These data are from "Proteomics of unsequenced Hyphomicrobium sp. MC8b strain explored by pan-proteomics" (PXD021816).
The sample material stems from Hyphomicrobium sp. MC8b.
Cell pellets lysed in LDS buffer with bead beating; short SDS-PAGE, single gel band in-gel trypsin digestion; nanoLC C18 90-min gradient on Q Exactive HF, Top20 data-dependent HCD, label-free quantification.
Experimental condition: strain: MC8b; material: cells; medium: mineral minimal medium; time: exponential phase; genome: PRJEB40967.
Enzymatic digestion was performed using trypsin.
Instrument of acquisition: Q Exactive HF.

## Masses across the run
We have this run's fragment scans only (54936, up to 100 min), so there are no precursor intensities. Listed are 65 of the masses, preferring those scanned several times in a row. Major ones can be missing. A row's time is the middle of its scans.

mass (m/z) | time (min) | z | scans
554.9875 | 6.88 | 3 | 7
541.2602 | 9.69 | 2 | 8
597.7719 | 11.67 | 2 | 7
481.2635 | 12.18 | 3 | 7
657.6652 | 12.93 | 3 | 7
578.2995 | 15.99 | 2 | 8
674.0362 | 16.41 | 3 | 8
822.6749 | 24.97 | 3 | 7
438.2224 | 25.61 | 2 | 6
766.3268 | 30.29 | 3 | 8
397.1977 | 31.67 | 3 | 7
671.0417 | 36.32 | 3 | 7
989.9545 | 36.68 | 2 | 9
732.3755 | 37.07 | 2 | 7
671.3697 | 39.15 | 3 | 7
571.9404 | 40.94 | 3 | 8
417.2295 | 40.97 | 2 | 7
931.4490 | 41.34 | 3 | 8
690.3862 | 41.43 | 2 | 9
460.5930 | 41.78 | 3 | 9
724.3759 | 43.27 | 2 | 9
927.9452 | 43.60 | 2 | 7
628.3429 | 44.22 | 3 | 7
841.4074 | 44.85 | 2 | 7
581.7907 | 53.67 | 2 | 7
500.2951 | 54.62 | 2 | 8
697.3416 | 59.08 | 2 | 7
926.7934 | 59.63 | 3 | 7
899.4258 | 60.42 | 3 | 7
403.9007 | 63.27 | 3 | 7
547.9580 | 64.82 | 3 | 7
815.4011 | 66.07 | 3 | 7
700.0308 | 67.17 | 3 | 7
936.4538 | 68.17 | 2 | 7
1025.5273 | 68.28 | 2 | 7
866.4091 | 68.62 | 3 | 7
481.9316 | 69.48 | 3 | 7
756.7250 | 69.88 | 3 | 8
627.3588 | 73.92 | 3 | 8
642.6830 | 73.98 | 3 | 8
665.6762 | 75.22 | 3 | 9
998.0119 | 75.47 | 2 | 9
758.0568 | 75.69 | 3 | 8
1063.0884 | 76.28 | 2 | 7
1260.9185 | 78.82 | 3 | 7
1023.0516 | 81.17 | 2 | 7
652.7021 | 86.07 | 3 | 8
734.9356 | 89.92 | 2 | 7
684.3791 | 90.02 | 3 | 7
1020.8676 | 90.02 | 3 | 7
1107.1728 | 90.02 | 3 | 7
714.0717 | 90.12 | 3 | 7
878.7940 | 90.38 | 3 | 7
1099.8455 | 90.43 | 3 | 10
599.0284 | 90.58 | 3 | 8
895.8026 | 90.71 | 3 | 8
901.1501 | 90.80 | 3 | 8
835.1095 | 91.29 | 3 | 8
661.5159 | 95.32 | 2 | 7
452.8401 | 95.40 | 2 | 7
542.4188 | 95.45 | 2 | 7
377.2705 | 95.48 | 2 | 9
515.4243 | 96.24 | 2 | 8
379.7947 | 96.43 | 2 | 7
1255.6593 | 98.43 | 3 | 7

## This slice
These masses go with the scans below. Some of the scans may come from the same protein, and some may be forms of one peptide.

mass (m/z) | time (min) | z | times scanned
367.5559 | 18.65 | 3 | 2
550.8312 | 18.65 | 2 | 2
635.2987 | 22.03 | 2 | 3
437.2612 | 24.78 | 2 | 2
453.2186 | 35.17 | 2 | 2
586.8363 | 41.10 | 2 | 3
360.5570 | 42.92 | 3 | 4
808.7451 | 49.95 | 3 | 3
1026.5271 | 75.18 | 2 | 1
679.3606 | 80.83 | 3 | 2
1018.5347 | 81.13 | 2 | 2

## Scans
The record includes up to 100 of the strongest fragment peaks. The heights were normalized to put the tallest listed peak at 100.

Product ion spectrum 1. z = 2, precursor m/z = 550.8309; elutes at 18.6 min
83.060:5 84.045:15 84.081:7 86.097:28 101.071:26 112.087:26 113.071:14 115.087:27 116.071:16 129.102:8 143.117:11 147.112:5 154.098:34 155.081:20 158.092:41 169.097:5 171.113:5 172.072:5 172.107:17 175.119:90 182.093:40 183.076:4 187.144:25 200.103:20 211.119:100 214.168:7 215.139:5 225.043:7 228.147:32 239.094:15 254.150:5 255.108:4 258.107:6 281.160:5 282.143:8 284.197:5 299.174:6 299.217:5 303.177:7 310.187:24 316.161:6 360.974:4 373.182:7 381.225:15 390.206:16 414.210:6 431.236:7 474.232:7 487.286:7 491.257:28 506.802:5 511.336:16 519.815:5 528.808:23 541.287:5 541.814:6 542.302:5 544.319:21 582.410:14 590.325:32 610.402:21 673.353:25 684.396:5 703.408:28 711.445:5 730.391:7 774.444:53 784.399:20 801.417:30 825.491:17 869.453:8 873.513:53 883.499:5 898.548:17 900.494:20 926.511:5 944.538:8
Fragment annotation:
* 175.119 = y1 +R
* 390.206 = y4 +GGT
* 491.257 = y5 +T
* 590.325 = y6 +V
* 703.408 = y7 +L
* 774.444 = y8 +A
* 873.513 = y9 +V
* 228.147 = b2 +AR
* 511.336 = b5 +VAL
* 610.402 = b6 +V
* 711.445 = b7 +T
* 825.491 = b9 +GG
* 158.092 = y1-NH3
* 316.161 = y3-NH3
* 373.182 = y4-NH3
* 474.232 = y5-NH3
* 506.802 = y10-NH3^2
* 211.119 = b2-NH3
* 310.187 = b3-NH3
* 381.225 = b4-NH3
* 299.217 = a3
* 582.410 = a6
* 143.117 = int VA-CO
* 171.113 = int VA
* 284.197 = int VAL
* 86.097 = immonium L/I
* 112.087 = immonium R-NH3
Top candidate: ARVALVTGGTR (prob. 99%)

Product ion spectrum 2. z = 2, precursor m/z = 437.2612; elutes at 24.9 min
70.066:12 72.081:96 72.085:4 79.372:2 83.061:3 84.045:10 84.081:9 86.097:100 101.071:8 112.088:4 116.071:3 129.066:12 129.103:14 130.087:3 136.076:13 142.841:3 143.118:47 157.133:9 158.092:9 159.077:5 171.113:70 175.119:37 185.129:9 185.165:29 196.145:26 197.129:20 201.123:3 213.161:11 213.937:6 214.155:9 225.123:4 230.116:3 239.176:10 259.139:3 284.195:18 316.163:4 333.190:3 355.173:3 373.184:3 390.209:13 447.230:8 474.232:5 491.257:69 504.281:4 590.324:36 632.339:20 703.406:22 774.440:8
Relative to scan 1, the neutral mass is about 227.14 Da lighter. Recurring here: that scan's y1, y4, y5, y6, y7 and y8. Shifted by that mass: that scan's b5 to 284.195 (b3 here).
Fragment annotation:
* 175.119 = y1 +R
* 333.190 = y3 +GT
* 390.209 = y4 +G
* 491.257 = y5 +T
* 590.324 = y6 +V
* 703.406 = y7 +L
* 774.440 = y8 +A
* 171.113 = b2 +VA
* 284.195 = b3 +L
* 158.092 = y1-NH3
* 259.139 = y2-NH3
* 316.163 = y3-NH3
* 373.184 = y4-NH3
* 474.232 = y5-NH3
* 143.118 = a2
* 157.133 = int AL-CO
* 159.077 = int TG
* 185.129 = int AL
* 185.165 = int LV-CO
* 201.123 = int VT
* 213.161 = int LV
* 72.081 = immonium V
* 86.097 = immonium L/I
* 112.088 = immonium R-NH3
Top candidate: VALVTGGTR (prob. 99%)

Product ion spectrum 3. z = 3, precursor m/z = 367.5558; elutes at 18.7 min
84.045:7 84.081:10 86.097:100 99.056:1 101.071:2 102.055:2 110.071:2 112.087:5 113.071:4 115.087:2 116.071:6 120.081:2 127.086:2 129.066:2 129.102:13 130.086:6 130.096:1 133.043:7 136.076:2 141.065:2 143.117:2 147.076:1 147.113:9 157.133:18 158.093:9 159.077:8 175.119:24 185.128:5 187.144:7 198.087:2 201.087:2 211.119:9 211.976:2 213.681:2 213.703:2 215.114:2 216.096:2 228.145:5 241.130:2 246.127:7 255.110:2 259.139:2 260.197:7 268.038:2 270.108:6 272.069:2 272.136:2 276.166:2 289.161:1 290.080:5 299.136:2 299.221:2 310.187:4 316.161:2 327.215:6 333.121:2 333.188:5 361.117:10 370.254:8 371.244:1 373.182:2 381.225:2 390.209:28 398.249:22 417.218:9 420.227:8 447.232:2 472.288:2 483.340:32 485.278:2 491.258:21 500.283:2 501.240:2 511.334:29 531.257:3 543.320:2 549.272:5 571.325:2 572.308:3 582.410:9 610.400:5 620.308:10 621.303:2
The same neutral mass as scan 1, at another charge and at about the same time. The peaks in common include scan 1's b2, b5, b6, y1, y4 and y5.
Fragment annotation:
* 175.119 = y1 +R
* 276.166 = y2 +T
* 333.188 = y3 +G
* 390.209 = y4 +G
* 491.258 = y5 +T
* 228.145 = b2 +AR
* 327.215 = b3 +V
* 398.249 = b4 +A
* 511.334 = b5 +L
* 610.400 = b6 +V
* 158.093 = y1-NH3
* 259.139 = y2-NH3
* 316.161 = y3-NH3
* 373.182 = y4-NH3
* 211.119 = b2-NH3
* 310.187 = b3-NH3
* 381.225 = b4-NH3
* 299.221 = a3
* 370.254 = a4
* 483.340 = a5
* 582.410 = a6
* 141.065 = int TG-H2O
* 157.133 = int AL-CO
* 159.077 = int TG
* 185.128 = int AL
* 198.087 = int TGG-H2O
* 216.096 = int TGG
* 86.097 = immonium L/I
* 112.087 = immonium R-NH3
Top candidate: ARVALVTGGTR (prob. 99%)

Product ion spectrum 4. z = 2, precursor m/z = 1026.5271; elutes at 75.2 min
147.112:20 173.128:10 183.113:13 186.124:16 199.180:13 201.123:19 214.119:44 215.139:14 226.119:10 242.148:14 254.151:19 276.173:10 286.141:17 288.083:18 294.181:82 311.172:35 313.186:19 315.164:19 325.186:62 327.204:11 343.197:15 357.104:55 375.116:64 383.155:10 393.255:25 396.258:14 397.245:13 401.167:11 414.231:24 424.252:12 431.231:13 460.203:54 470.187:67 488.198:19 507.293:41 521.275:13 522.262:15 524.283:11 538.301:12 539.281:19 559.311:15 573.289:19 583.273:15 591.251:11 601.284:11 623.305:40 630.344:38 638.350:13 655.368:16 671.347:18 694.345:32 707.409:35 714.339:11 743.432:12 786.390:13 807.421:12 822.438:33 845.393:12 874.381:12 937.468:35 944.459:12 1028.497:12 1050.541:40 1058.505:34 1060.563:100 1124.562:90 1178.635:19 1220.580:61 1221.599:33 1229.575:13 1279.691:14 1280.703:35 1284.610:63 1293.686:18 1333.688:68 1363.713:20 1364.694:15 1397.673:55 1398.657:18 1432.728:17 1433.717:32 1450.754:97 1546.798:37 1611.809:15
Fragment annotation:
* 147.112 = y1 +K
* 522.262 = y4 +EM(+15.99)V
* 623.305 = y5 +T
* 694.345 = y6 +A
* 807.421 = y7 +I
* 1124.562 = y10 +PGY
* 1284.610 = y11 +C(+57.02)
* 1397.673 = y12 +I
* 242.148 = b3 +AGI
* 343.197 = b4 +T
* 655.368 = b7 +VNV
* 559.311 = y5-CH4SO
* 630.344 = y6-CH4SO
* 743.432 = y7-CH4SO
* 1060.563 = y10-CH4SO
* 1546.798 = y14-CH4SO
* 325.186 = b4-H2O
* 424.252 = b5-H2O
* 538.301 = b6-H2O
* 539.281 = b6-NH3
* 638.350 = b7-NH3
* 313.186 = int VNV
* 315.164 = int TVN
* 327.204 = int NVI
* 414.231 = int TVNV
* 431.231 = int PGYI
Top candidate: AGITVNVIC(+57.02)PGYIATEM(+15.99)VK (prob. 99%)

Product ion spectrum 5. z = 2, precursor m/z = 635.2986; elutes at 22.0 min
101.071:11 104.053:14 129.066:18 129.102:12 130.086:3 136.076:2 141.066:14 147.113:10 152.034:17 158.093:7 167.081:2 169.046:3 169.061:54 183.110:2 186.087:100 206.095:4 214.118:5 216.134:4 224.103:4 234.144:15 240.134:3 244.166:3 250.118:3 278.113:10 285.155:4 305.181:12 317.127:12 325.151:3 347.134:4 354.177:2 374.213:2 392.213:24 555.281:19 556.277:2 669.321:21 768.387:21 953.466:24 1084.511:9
Fragment annotation:
* 147.113 = y1 +K
* 234.144 = y2 +S
* 305.181 = y3 +A
* 392.213 = y4 +S
* 555.281 = y5 +Y
* 669.321 = y6 +N
* 768.387 = y7 +V
* 953.466 = y9 +GQ
* 1084.511 = y10 +M
* 186.087 = b2 +GQ
* 317.127 = b3 +M
* 129.102 = y1-H2O
* 130.086 = y1-NH3
* 216.134 = y2-H2O
* 169.061 = b2-NH3
* 158.093 = a2
* 214.118 = int VN
* 250.118 = int NY-CO
* 278.113 = int NY
* 285.155 = int GQV
* 101.071 = immonium Q
* 104.053 = immonium M
* 136.076 = immonium Y
Top candidate: GQMGQVNYSASK (prob. 99%)

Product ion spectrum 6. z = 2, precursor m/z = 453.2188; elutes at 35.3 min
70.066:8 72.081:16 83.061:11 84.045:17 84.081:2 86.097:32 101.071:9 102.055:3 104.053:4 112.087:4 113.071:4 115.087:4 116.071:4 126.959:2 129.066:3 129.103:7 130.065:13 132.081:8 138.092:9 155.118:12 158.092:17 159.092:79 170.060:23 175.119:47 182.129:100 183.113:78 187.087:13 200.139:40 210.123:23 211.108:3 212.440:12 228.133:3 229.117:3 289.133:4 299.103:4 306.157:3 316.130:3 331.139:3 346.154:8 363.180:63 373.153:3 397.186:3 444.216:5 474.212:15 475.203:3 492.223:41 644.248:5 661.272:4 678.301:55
Fragment annotation:
* 175.119 = y1 +R
* 306.157 = y2 +M
* 363.180 = y3 +G
* 492.223 = y4 +E
* 678.301 = y5 +W
* 228.133 = b2 +QV
* 158.092 = y1-NH3
* 289.133 = y2-NH3
* 346.154 = y3-NH3
* 474.212 = y4-H2O
* 661.272 = y5-NH3
* 331.139 = y5-NH3^2
* 210.123 = b2-H2O
* 211.108 = b2-NH3
* 397.186 = b3-NH3
* 101.071 = a1
* 200.139 = a2
* 444.216 = prec-H2O^2
* 316.130 = int WE
* 72.081 = immonium V
* 84.045 = immonium E-H2O
* 102.055 = immonium E
* 104.053 = immonium M
* 112.087 = immonium R-NH3
* 159.092 = immonium W
Top candidate: QVWEGMR (prob. 99%)

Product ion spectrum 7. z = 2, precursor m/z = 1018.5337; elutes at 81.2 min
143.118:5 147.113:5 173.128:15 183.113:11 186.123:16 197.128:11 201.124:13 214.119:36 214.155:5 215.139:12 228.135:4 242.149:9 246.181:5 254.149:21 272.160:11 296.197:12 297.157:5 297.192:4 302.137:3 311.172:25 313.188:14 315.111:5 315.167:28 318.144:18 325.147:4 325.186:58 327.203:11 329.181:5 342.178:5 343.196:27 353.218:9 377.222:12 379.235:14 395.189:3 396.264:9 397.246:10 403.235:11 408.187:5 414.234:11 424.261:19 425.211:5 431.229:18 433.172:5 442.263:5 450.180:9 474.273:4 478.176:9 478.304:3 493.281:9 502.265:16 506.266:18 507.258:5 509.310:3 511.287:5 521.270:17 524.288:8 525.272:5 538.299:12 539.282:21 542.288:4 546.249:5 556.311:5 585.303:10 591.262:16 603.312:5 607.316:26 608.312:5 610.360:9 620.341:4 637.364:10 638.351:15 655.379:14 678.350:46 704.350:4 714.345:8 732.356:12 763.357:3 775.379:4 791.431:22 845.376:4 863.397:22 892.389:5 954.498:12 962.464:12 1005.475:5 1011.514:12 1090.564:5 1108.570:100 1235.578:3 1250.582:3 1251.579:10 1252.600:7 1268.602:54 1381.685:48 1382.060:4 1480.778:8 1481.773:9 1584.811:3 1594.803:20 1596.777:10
Against scan 4, the neutral mass is about 15.99 Da lighter. Shared peaks include that scan's b3, b4, b7 and y1. Shifted by that mass: scan 4's y4 to 506.266, y5 to 607.316, y6 to 678.350, y7 to 791.431, y10 to 1108.570.
Fragment annotation:
* 147.113 = y1 +K
* 246.181 = y2 +V
* 377.222 = y3 +M
* 506.266 = y4 +E
* 607.316 = y5 +T
* 678.350 = y6 +A
* 791.431 = y7 +I
* 954.498 = y8 +Y
* 1011.514 = y9 +G
* 1108.570 = y10 +P
* 1268.602 = y11 +C(+57.02)
* 1381.685 = y12 +I
* 1480.778 = y13 +V
* 1594.803 = y14 +N
* 242.149 = b3 +AGI
* 343.196 = b4 +T
* 442.263 = b5 +V
* 556.311 = b6 +N
* 655.379 = b7 +V
* 1090.564 = y10-H2O
* 1250.582 = y11-H2O
* 1251.579 = y11-NH3
* 732.356 = y13-NH3^2
* 325.186 = b4-H2O
* 424.261 = b5-H2O
* 538.299 = b6-H2O
* 539.282 = b6-NH3
* 637.364 = b7-H2O
* 638.351 = b7-NH3
* 214.155 = a3
* 173.128 = int TV-CO
* 183.113 = int TV-H2O
* 186.123 = int VN-CO
* 197.128 = int IT-H2O
* 201.124 = int TV
* 214.119 = int VN
* 215.139 = int IT
* 254.149 = int GIT-H2O
* 272.160 = int GIT
* 297.157 = int TVN-H2O
* 302.137 = int ATE
* 313.188 = int VNV
* 315.111 = int C(+57.02)PG
* 315.167 = int TVN
* 318.144 = int PGY
* 327.203 = int NVI
* 414.234 = int TVNV
* 431.229 = int PGYI
* 433.172 = int ATEM
* 478.176 = int C(+57.02)PGY
* 502.265 = int PGYIA
* 603.312 = int PGYIAT
* 1481.773 = y13+i
Top candidate: AGITVNVIC(+57.02)PGYIATEMVK (prob. 99%)

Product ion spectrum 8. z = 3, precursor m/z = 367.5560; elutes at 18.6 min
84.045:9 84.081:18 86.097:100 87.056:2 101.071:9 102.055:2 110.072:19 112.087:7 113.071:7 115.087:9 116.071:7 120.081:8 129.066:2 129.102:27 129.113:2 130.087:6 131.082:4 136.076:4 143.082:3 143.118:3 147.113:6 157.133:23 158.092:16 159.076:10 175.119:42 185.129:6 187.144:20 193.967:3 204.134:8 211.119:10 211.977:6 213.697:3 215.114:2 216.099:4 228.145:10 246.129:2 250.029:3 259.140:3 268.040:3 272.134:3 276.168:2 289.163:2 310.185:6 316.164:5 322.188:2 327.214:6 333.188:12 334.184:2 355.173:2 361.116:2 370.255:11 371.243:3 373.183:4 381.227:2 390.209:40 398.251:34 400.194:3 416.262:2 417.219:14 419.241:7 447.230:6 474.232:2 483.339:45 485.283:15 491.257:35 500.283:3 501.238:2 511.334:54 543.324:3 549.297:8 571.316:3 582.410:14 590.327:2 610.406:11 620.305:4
Same precursor as scan 3 and at about the same time. Shared peaks include scan 3's b4, b5, b6, y1, y2, y3, y4 and y5.
Fragment annotation:
* 175.119 = y1 +R
* 276.168 = y2 +T
* 333.188 = y3 +G
* 390.209 = y4 +G
* 491.257 = y5 +T
* 246.129 = y5^2
* 590.327 = y6 +V
* 228.145 = b2 +AR
* 327.214 = b3 +V
* 398.251 = b4 +A
* 511.334 = b5 +L
* 610.406 = b6 +V
* 158.092 = y1-NH3
* 259.140 = y2-NH3
* 316.164 = y3-NH3
* 373.183 = y4-NH3
* 474.232 = y5-NH3
* 211.119 = b2-NH3
* 310.185 = b3-NH3
* 381.227 = b4-NH3
* 370.255 = a4
* 483.339 = a5
* 582.410 = a6
* 131.082 = int TG-CO
* 157.133 = int AL-CO
* 159.076 = int TG
* 185.129 = int AL
* 216.099 = int TGG
* 86.097 = immonium L/I
* 112.087 = immonium R-NH3
* 129.113 = immonium R
Top candidate: ARVALVTGGTR (prob. 99%)

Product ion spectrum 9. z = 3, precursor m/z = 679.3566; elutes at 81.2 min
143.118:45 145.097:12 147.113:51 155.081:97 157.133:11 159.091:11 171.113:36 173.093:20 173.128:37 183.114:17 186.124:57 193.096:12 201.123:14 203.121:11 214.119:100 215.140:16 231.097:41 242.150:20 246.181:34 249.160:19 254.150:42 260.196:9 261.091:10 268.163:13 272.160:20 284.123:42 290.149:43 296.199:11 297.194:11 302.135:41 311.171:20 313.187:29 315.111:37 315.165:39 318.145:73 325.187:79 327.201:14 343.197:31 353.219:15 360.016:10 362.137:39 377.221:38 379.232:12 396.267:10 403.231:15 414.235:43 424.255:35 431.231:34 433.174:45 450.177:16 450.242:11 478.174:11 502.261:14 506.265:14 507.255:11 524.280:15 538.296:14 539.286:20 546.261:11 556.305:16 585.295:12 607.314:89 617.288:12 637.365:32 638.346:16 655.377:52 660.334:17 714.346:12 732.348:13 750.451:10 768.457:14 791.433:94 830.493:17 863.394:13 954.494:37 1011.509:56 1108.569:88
The same neutral mass as scan 7, at another charge and at about the same time. The peaks in common include that scan's y2, y3, y4, y5, y7, y8, y9 and y10.
Fragment annotation:
* 147.113 = y1 +K
* 246.181 = y2 +V
* 377.221 = y3 +M
* 506.265 = y4 +E
* 607.314 = y5 +T
* 791.433 = y7 +IA
* 954.494 = y8 +Y
* 1011.509 = y9 +G
* 1108.569 = y10 +P
* 242.150 = b3 +AGI
* 343.197 = b4 +T
* 556.305 = b6 +VN
* 655.377 = b7 +V
* 768.457 = b8 +I
* 660.334 = y6-H2O
* 325.187 = b4-H2O
* 424.255 = b5-H2O
* 538.296 = b6-H2O
* 539.286 = b6-NH3
* 637.365 = b7-H2O
* 638.346 = b7-NH3
* 750.451 = b8-H2O
* 254.150 = int GIT-H2O
* 272.160 = int GIT
* 284.123 = int ATE-H2O
* 302.135 = int ATE
* 313.187 = int VNV
* 315.111 = int C(+57.02)PG
* 315.165 = int TVN
* 318.145 = int PGY
* 327.201 = int NVI
* 362.137 = int TEM
* 414.235 = int TVNV
* 431.231 = int PGYI
* 433.174 = int ATEM
* 478.174 = int C(+57.02)PGY
Top candidate: AGITVNVIC(+57.02)PGYIATEMVK (prob. 99%)

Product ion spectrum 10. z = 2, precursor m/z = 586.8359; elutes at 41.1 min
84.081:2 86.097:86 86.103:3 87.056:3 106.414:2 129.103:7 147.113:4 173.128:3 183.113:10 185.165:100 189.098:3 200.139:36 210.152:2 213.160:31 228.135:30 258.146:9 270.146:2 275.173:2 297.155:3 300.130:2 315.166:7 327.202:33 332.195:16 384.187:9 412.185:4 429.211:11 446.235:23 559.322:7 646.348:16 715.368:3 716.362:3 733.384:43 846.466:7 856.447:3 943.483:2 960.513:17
Fragment annotation:
* 147.113 = y1 +K
* 275.173 = y2 +Q
* 332.195 = y3 +G
* 446.235 = y4 +N
* 559.322 = y5 +I
* 646.348 = y6 +S
* 733.384 = y7 +S
* 846.466 = y8 +I
* 960.513 = y9 +N
* 213.160 = b2 +VI
* 327.202 = b3 +N
* 129.103 = y1-H2O
* 258.146 = y2-NH3
* 315.166 = y3-NH3
* 429.211 = y4-NH3
* 715.368 = y7-H2O
* 716.362 = y7-NH3
* 943.483 = y9-NH3
* 185.165 = a2
* 200.139 = int IN-CO
* 228.135 = int IN
* 300.130 = int NGQ
* 84.081 = immonium K-NH3
* 86.097 = immonium L/I
* 87.056 = immonium N
Top candidate: VINISSINGQK (prob. 99%)

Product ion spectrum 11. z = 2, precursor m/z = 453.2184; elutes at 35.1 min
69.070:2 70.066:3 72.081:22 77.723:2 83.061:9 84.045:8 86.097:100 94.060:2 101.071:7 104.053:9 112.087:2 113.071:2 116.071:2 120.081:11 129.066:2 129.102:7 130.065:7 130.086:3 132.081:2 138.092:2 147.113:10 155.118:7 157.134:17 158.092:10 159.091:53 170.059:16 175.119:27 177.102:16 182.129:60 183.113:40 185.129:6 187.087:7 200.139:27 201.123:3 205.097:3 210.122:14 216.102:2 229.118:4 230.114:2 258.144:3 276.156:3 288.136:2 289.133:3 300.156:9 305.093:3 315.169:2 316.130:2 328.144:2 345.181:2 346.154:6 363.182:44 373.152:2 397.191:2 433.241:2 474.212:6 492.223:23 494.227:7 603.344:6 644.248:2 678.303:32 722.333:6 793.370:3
Same precursor as scan 6 and at about the same time. Recurring here: scan 6's y1, y3, y4 and y5.
Fragment annotation:
* 175.119 = y1 +R
* 363.182 = y3 +GM
* 492.223 = y4 +E
* 678.303 = y5 +W
* 158.092 = y1-NH3
* 289.133 = y2-NH3
* 346.154 = y3-NH3
* 474.212 = y4-H2O
* 210.122 = b2-H2O
* 397.191 = b3-NH3
* 101.071 = a1
* 200.139 = a2
* 288.136 = int WE-CO
* 316.130 = int WE
* 373.152 = int WEG
* 72.081 = immonium V
* 84.045 = immonium E-H2O
* 104.053 = immonium M
* 112.087 = immonium R-NH3
* 159.091 = immonium W
Top candidate: QVWEGMR (prob. 95%)

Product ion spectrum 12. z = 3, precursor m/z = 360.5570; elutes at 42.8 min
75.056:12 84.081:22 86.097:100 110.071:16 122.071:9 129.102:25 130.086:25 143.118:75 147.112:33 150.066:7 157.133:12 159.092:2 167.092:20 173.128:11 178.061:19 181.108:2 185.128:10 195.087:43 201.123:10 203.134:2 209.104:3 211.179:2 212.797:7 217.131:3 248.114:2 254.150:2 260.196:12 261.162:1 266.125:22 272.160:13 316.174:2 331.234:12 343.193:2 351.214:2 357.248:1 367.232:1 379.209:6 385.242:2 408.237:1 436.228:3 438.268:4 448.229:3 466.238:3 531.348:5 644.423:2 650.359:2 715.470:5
Fragment annotation:
* 147.112 = y1 +K
* 260.196 = y2 +L
* 331.234 = y3 +A
* 531.348 = y5 +SI
* 715.470 = y7 +AI
* 436.228 = b5
* 129.102 = y1-H2O
* 130.086 = y1-NH3
* 143.118 = a2
* 408.237 = a5
* 157.133 = int AI-CO
* 167.092 = int GH-CO
* 173.128 = int IS-CO
* 181.108 = int HA-CO
* 185.128 = int AI
* 195.087 = int GH
* 201.123 = int IS
* 209.104 = int HA
* 254.150 = int AIS-H2O
* 266.125 = int GHA
* 272.160 = int AIS
* 379.209 = int IGHA
* 385.242 = int AISI
* 84.081 = immonium K-NH3
* 86.097 = immonium L/I
* 110.071 = immonium H
Top candidate: GIGHAISIALK (prob. 99%)

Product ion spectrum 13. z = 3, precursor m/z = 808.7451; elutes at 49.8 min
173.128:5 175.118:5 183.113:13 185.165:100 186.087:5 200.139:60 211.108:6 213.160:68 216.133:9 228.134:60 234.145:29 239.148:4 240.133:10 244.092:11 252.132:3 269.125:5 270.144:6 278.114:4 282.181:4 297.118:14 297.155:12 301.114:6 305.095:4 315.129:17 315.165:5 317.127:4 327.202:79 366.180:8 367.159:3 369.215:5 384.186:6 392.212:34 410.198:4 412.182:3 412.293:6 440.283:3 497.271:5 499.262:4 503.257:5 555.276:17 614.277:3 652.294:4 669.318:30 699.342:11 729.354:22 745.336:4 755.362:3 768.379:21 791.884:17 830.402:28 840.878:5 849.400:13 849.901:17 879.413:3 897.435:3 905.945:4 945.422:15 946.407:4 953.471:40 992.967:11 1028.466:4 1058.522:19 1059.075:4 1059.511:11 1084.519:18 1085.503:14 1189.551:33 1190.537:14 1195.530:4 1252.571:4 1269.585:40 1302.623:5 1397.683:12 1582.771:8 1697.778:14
Compared with scan 5, the neutral mass is about 1154.63 Da heavier. Recurring here: scan 5's y2, y4, y5, y6, y7, y9 and y10.
Fragment annotation:
* 234.145 = y2 +SK
* 392.212 = y4 +SA
* 555.276 = y5 +Y
* 669.318 = y6 +N
* 768.379 = y7 +V
* 953.471 = y9 +GQ
* 1084.519 = y10 +M
* 1269.585 = y12 +GQ
* 1397.683 = y13 +K
* 699.342 = y13^2
* 1582.771 = y15 +GQ
* 791.884 = y15^2
* 1697.778 = y16 +N(+0.98)
* 849.400 = y16^2
* 905.945 = y17^2 +I
* 992.967 = y19^2 +SS
* 213.160 = b2 +VI
* 327.202 = b3 +N
* 440.283 = b4 +I
* 216.133 = y2-H2O
* 652.294 = y6-NH3
* 879.413 = y8-NH3
* 1195.530 = y11-NH3
* 1252.571 = y12-NH3
* 840.878 = y16-NH3^2
* 897.435 = y17-NH3^2
* 185.165 = a2
* 412.293 = a4
* 186.087 = int GQ
* 200.139 = int IN-CO
* 228.134 = int IN
* 278.114 = int NY
* 297.155 = int NIS-H2O
* 301.114 = int N(+0.98)GQ
* 315.165 = int NIS
* 317.127 = int GQM
* 849.901 = y16^2+i
Top candidate: VINISSIN(+0.98)GQKGQMGQVNYSASK (prob. 99%)

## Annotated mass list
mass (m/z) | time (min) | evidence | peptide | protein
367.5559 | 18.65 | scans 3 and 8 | ARVALVTGGTR | 3-oxoacyl-[acyl-carrier-protein] reductase /acetoacetyl-CoA reductase (A0A1I7NQ42)
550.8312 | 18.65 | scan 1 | ARVALVTGGTR | 3-oxoacyl-[acyl-carrier-protein] reductase /acetoacetyl-CoA reductase (A0A1I7NQ42)
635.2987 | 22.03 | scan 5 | GQMGQVNYSASK | 3-oxoacyl-[acyl-carrier-protein] reductase /acetoacetyl-CoA reductase (A0A1I7NQ42)
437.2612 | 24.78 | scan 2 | VALVTGGTR | 3-oxoacyl-[acyl-carrier-protein] reductase /acetoacetyl-CoA reductase (A0A1I7NQ42)
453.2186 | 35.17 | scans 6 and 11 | QVWEGMR | 3-oxoacyl-[acyl-carrier-protein] reductase /acetoacetyl-CoA reductase (A0A1I7NQ42)
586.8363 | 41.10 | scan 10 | VINISSINGQK | 3-oxoacyl-[acyl-carrier-protein] reductase /acetoacetyl-CoA reductase (A0A1I7NQ42)
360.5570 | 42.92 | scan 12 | GIGHAISIALK | 3-oxoacyl-[acyl-carrier-protein] reductase /acetoacetyl-CoA reductase (A0A1I7NQ42)
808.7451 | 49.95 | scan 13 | VINISSIN(+0.98)GQKGQMGQVNYSASK | 3-oxoacyl-[acyl-carrier-protein] reductase /acetoacetyl-CoA reductase (A0A1I7NQ42)
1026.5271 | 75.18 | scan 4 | AGITVNVIC(+57.02)PGYIATEM(+15.99)VK | 3-oxoacyl-[acyl-carrier-protein] reductase /acetoacetyl-CoA reductase (A0A1I7NQ42)
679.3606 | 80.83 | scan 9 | AGITVNVIC(+57.02)PGYIATEMVK | 3-oxoacyl-[acyl-carrier-protein] reductase /acetoacetyl-CoA reductase (A0A1I7NQ42)
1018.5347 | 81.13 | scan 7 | AGITVNVIC(+57.02)PGYIATEMVK | 3-oxoacyl-[acyl-carrier-protein] reductase /acetoacetyl-CoA reductase (A0A1I7NQ42)

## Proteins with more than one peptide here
- Scans 1, 2, 3, 4, 5, 6, 7, 8, 9, 10, 11, 12 and 13: 8 peptides of 3-oxoacyl-[acyl-carrier-protein] reductase /acetoacetyl-CoA reductase (SAMN04488557_2761, A0A1I7NQ42, Hyphomicrobium facile). These scans cover residues 2-23, 116-122, 129-151 and 168-186 of its 242 residues.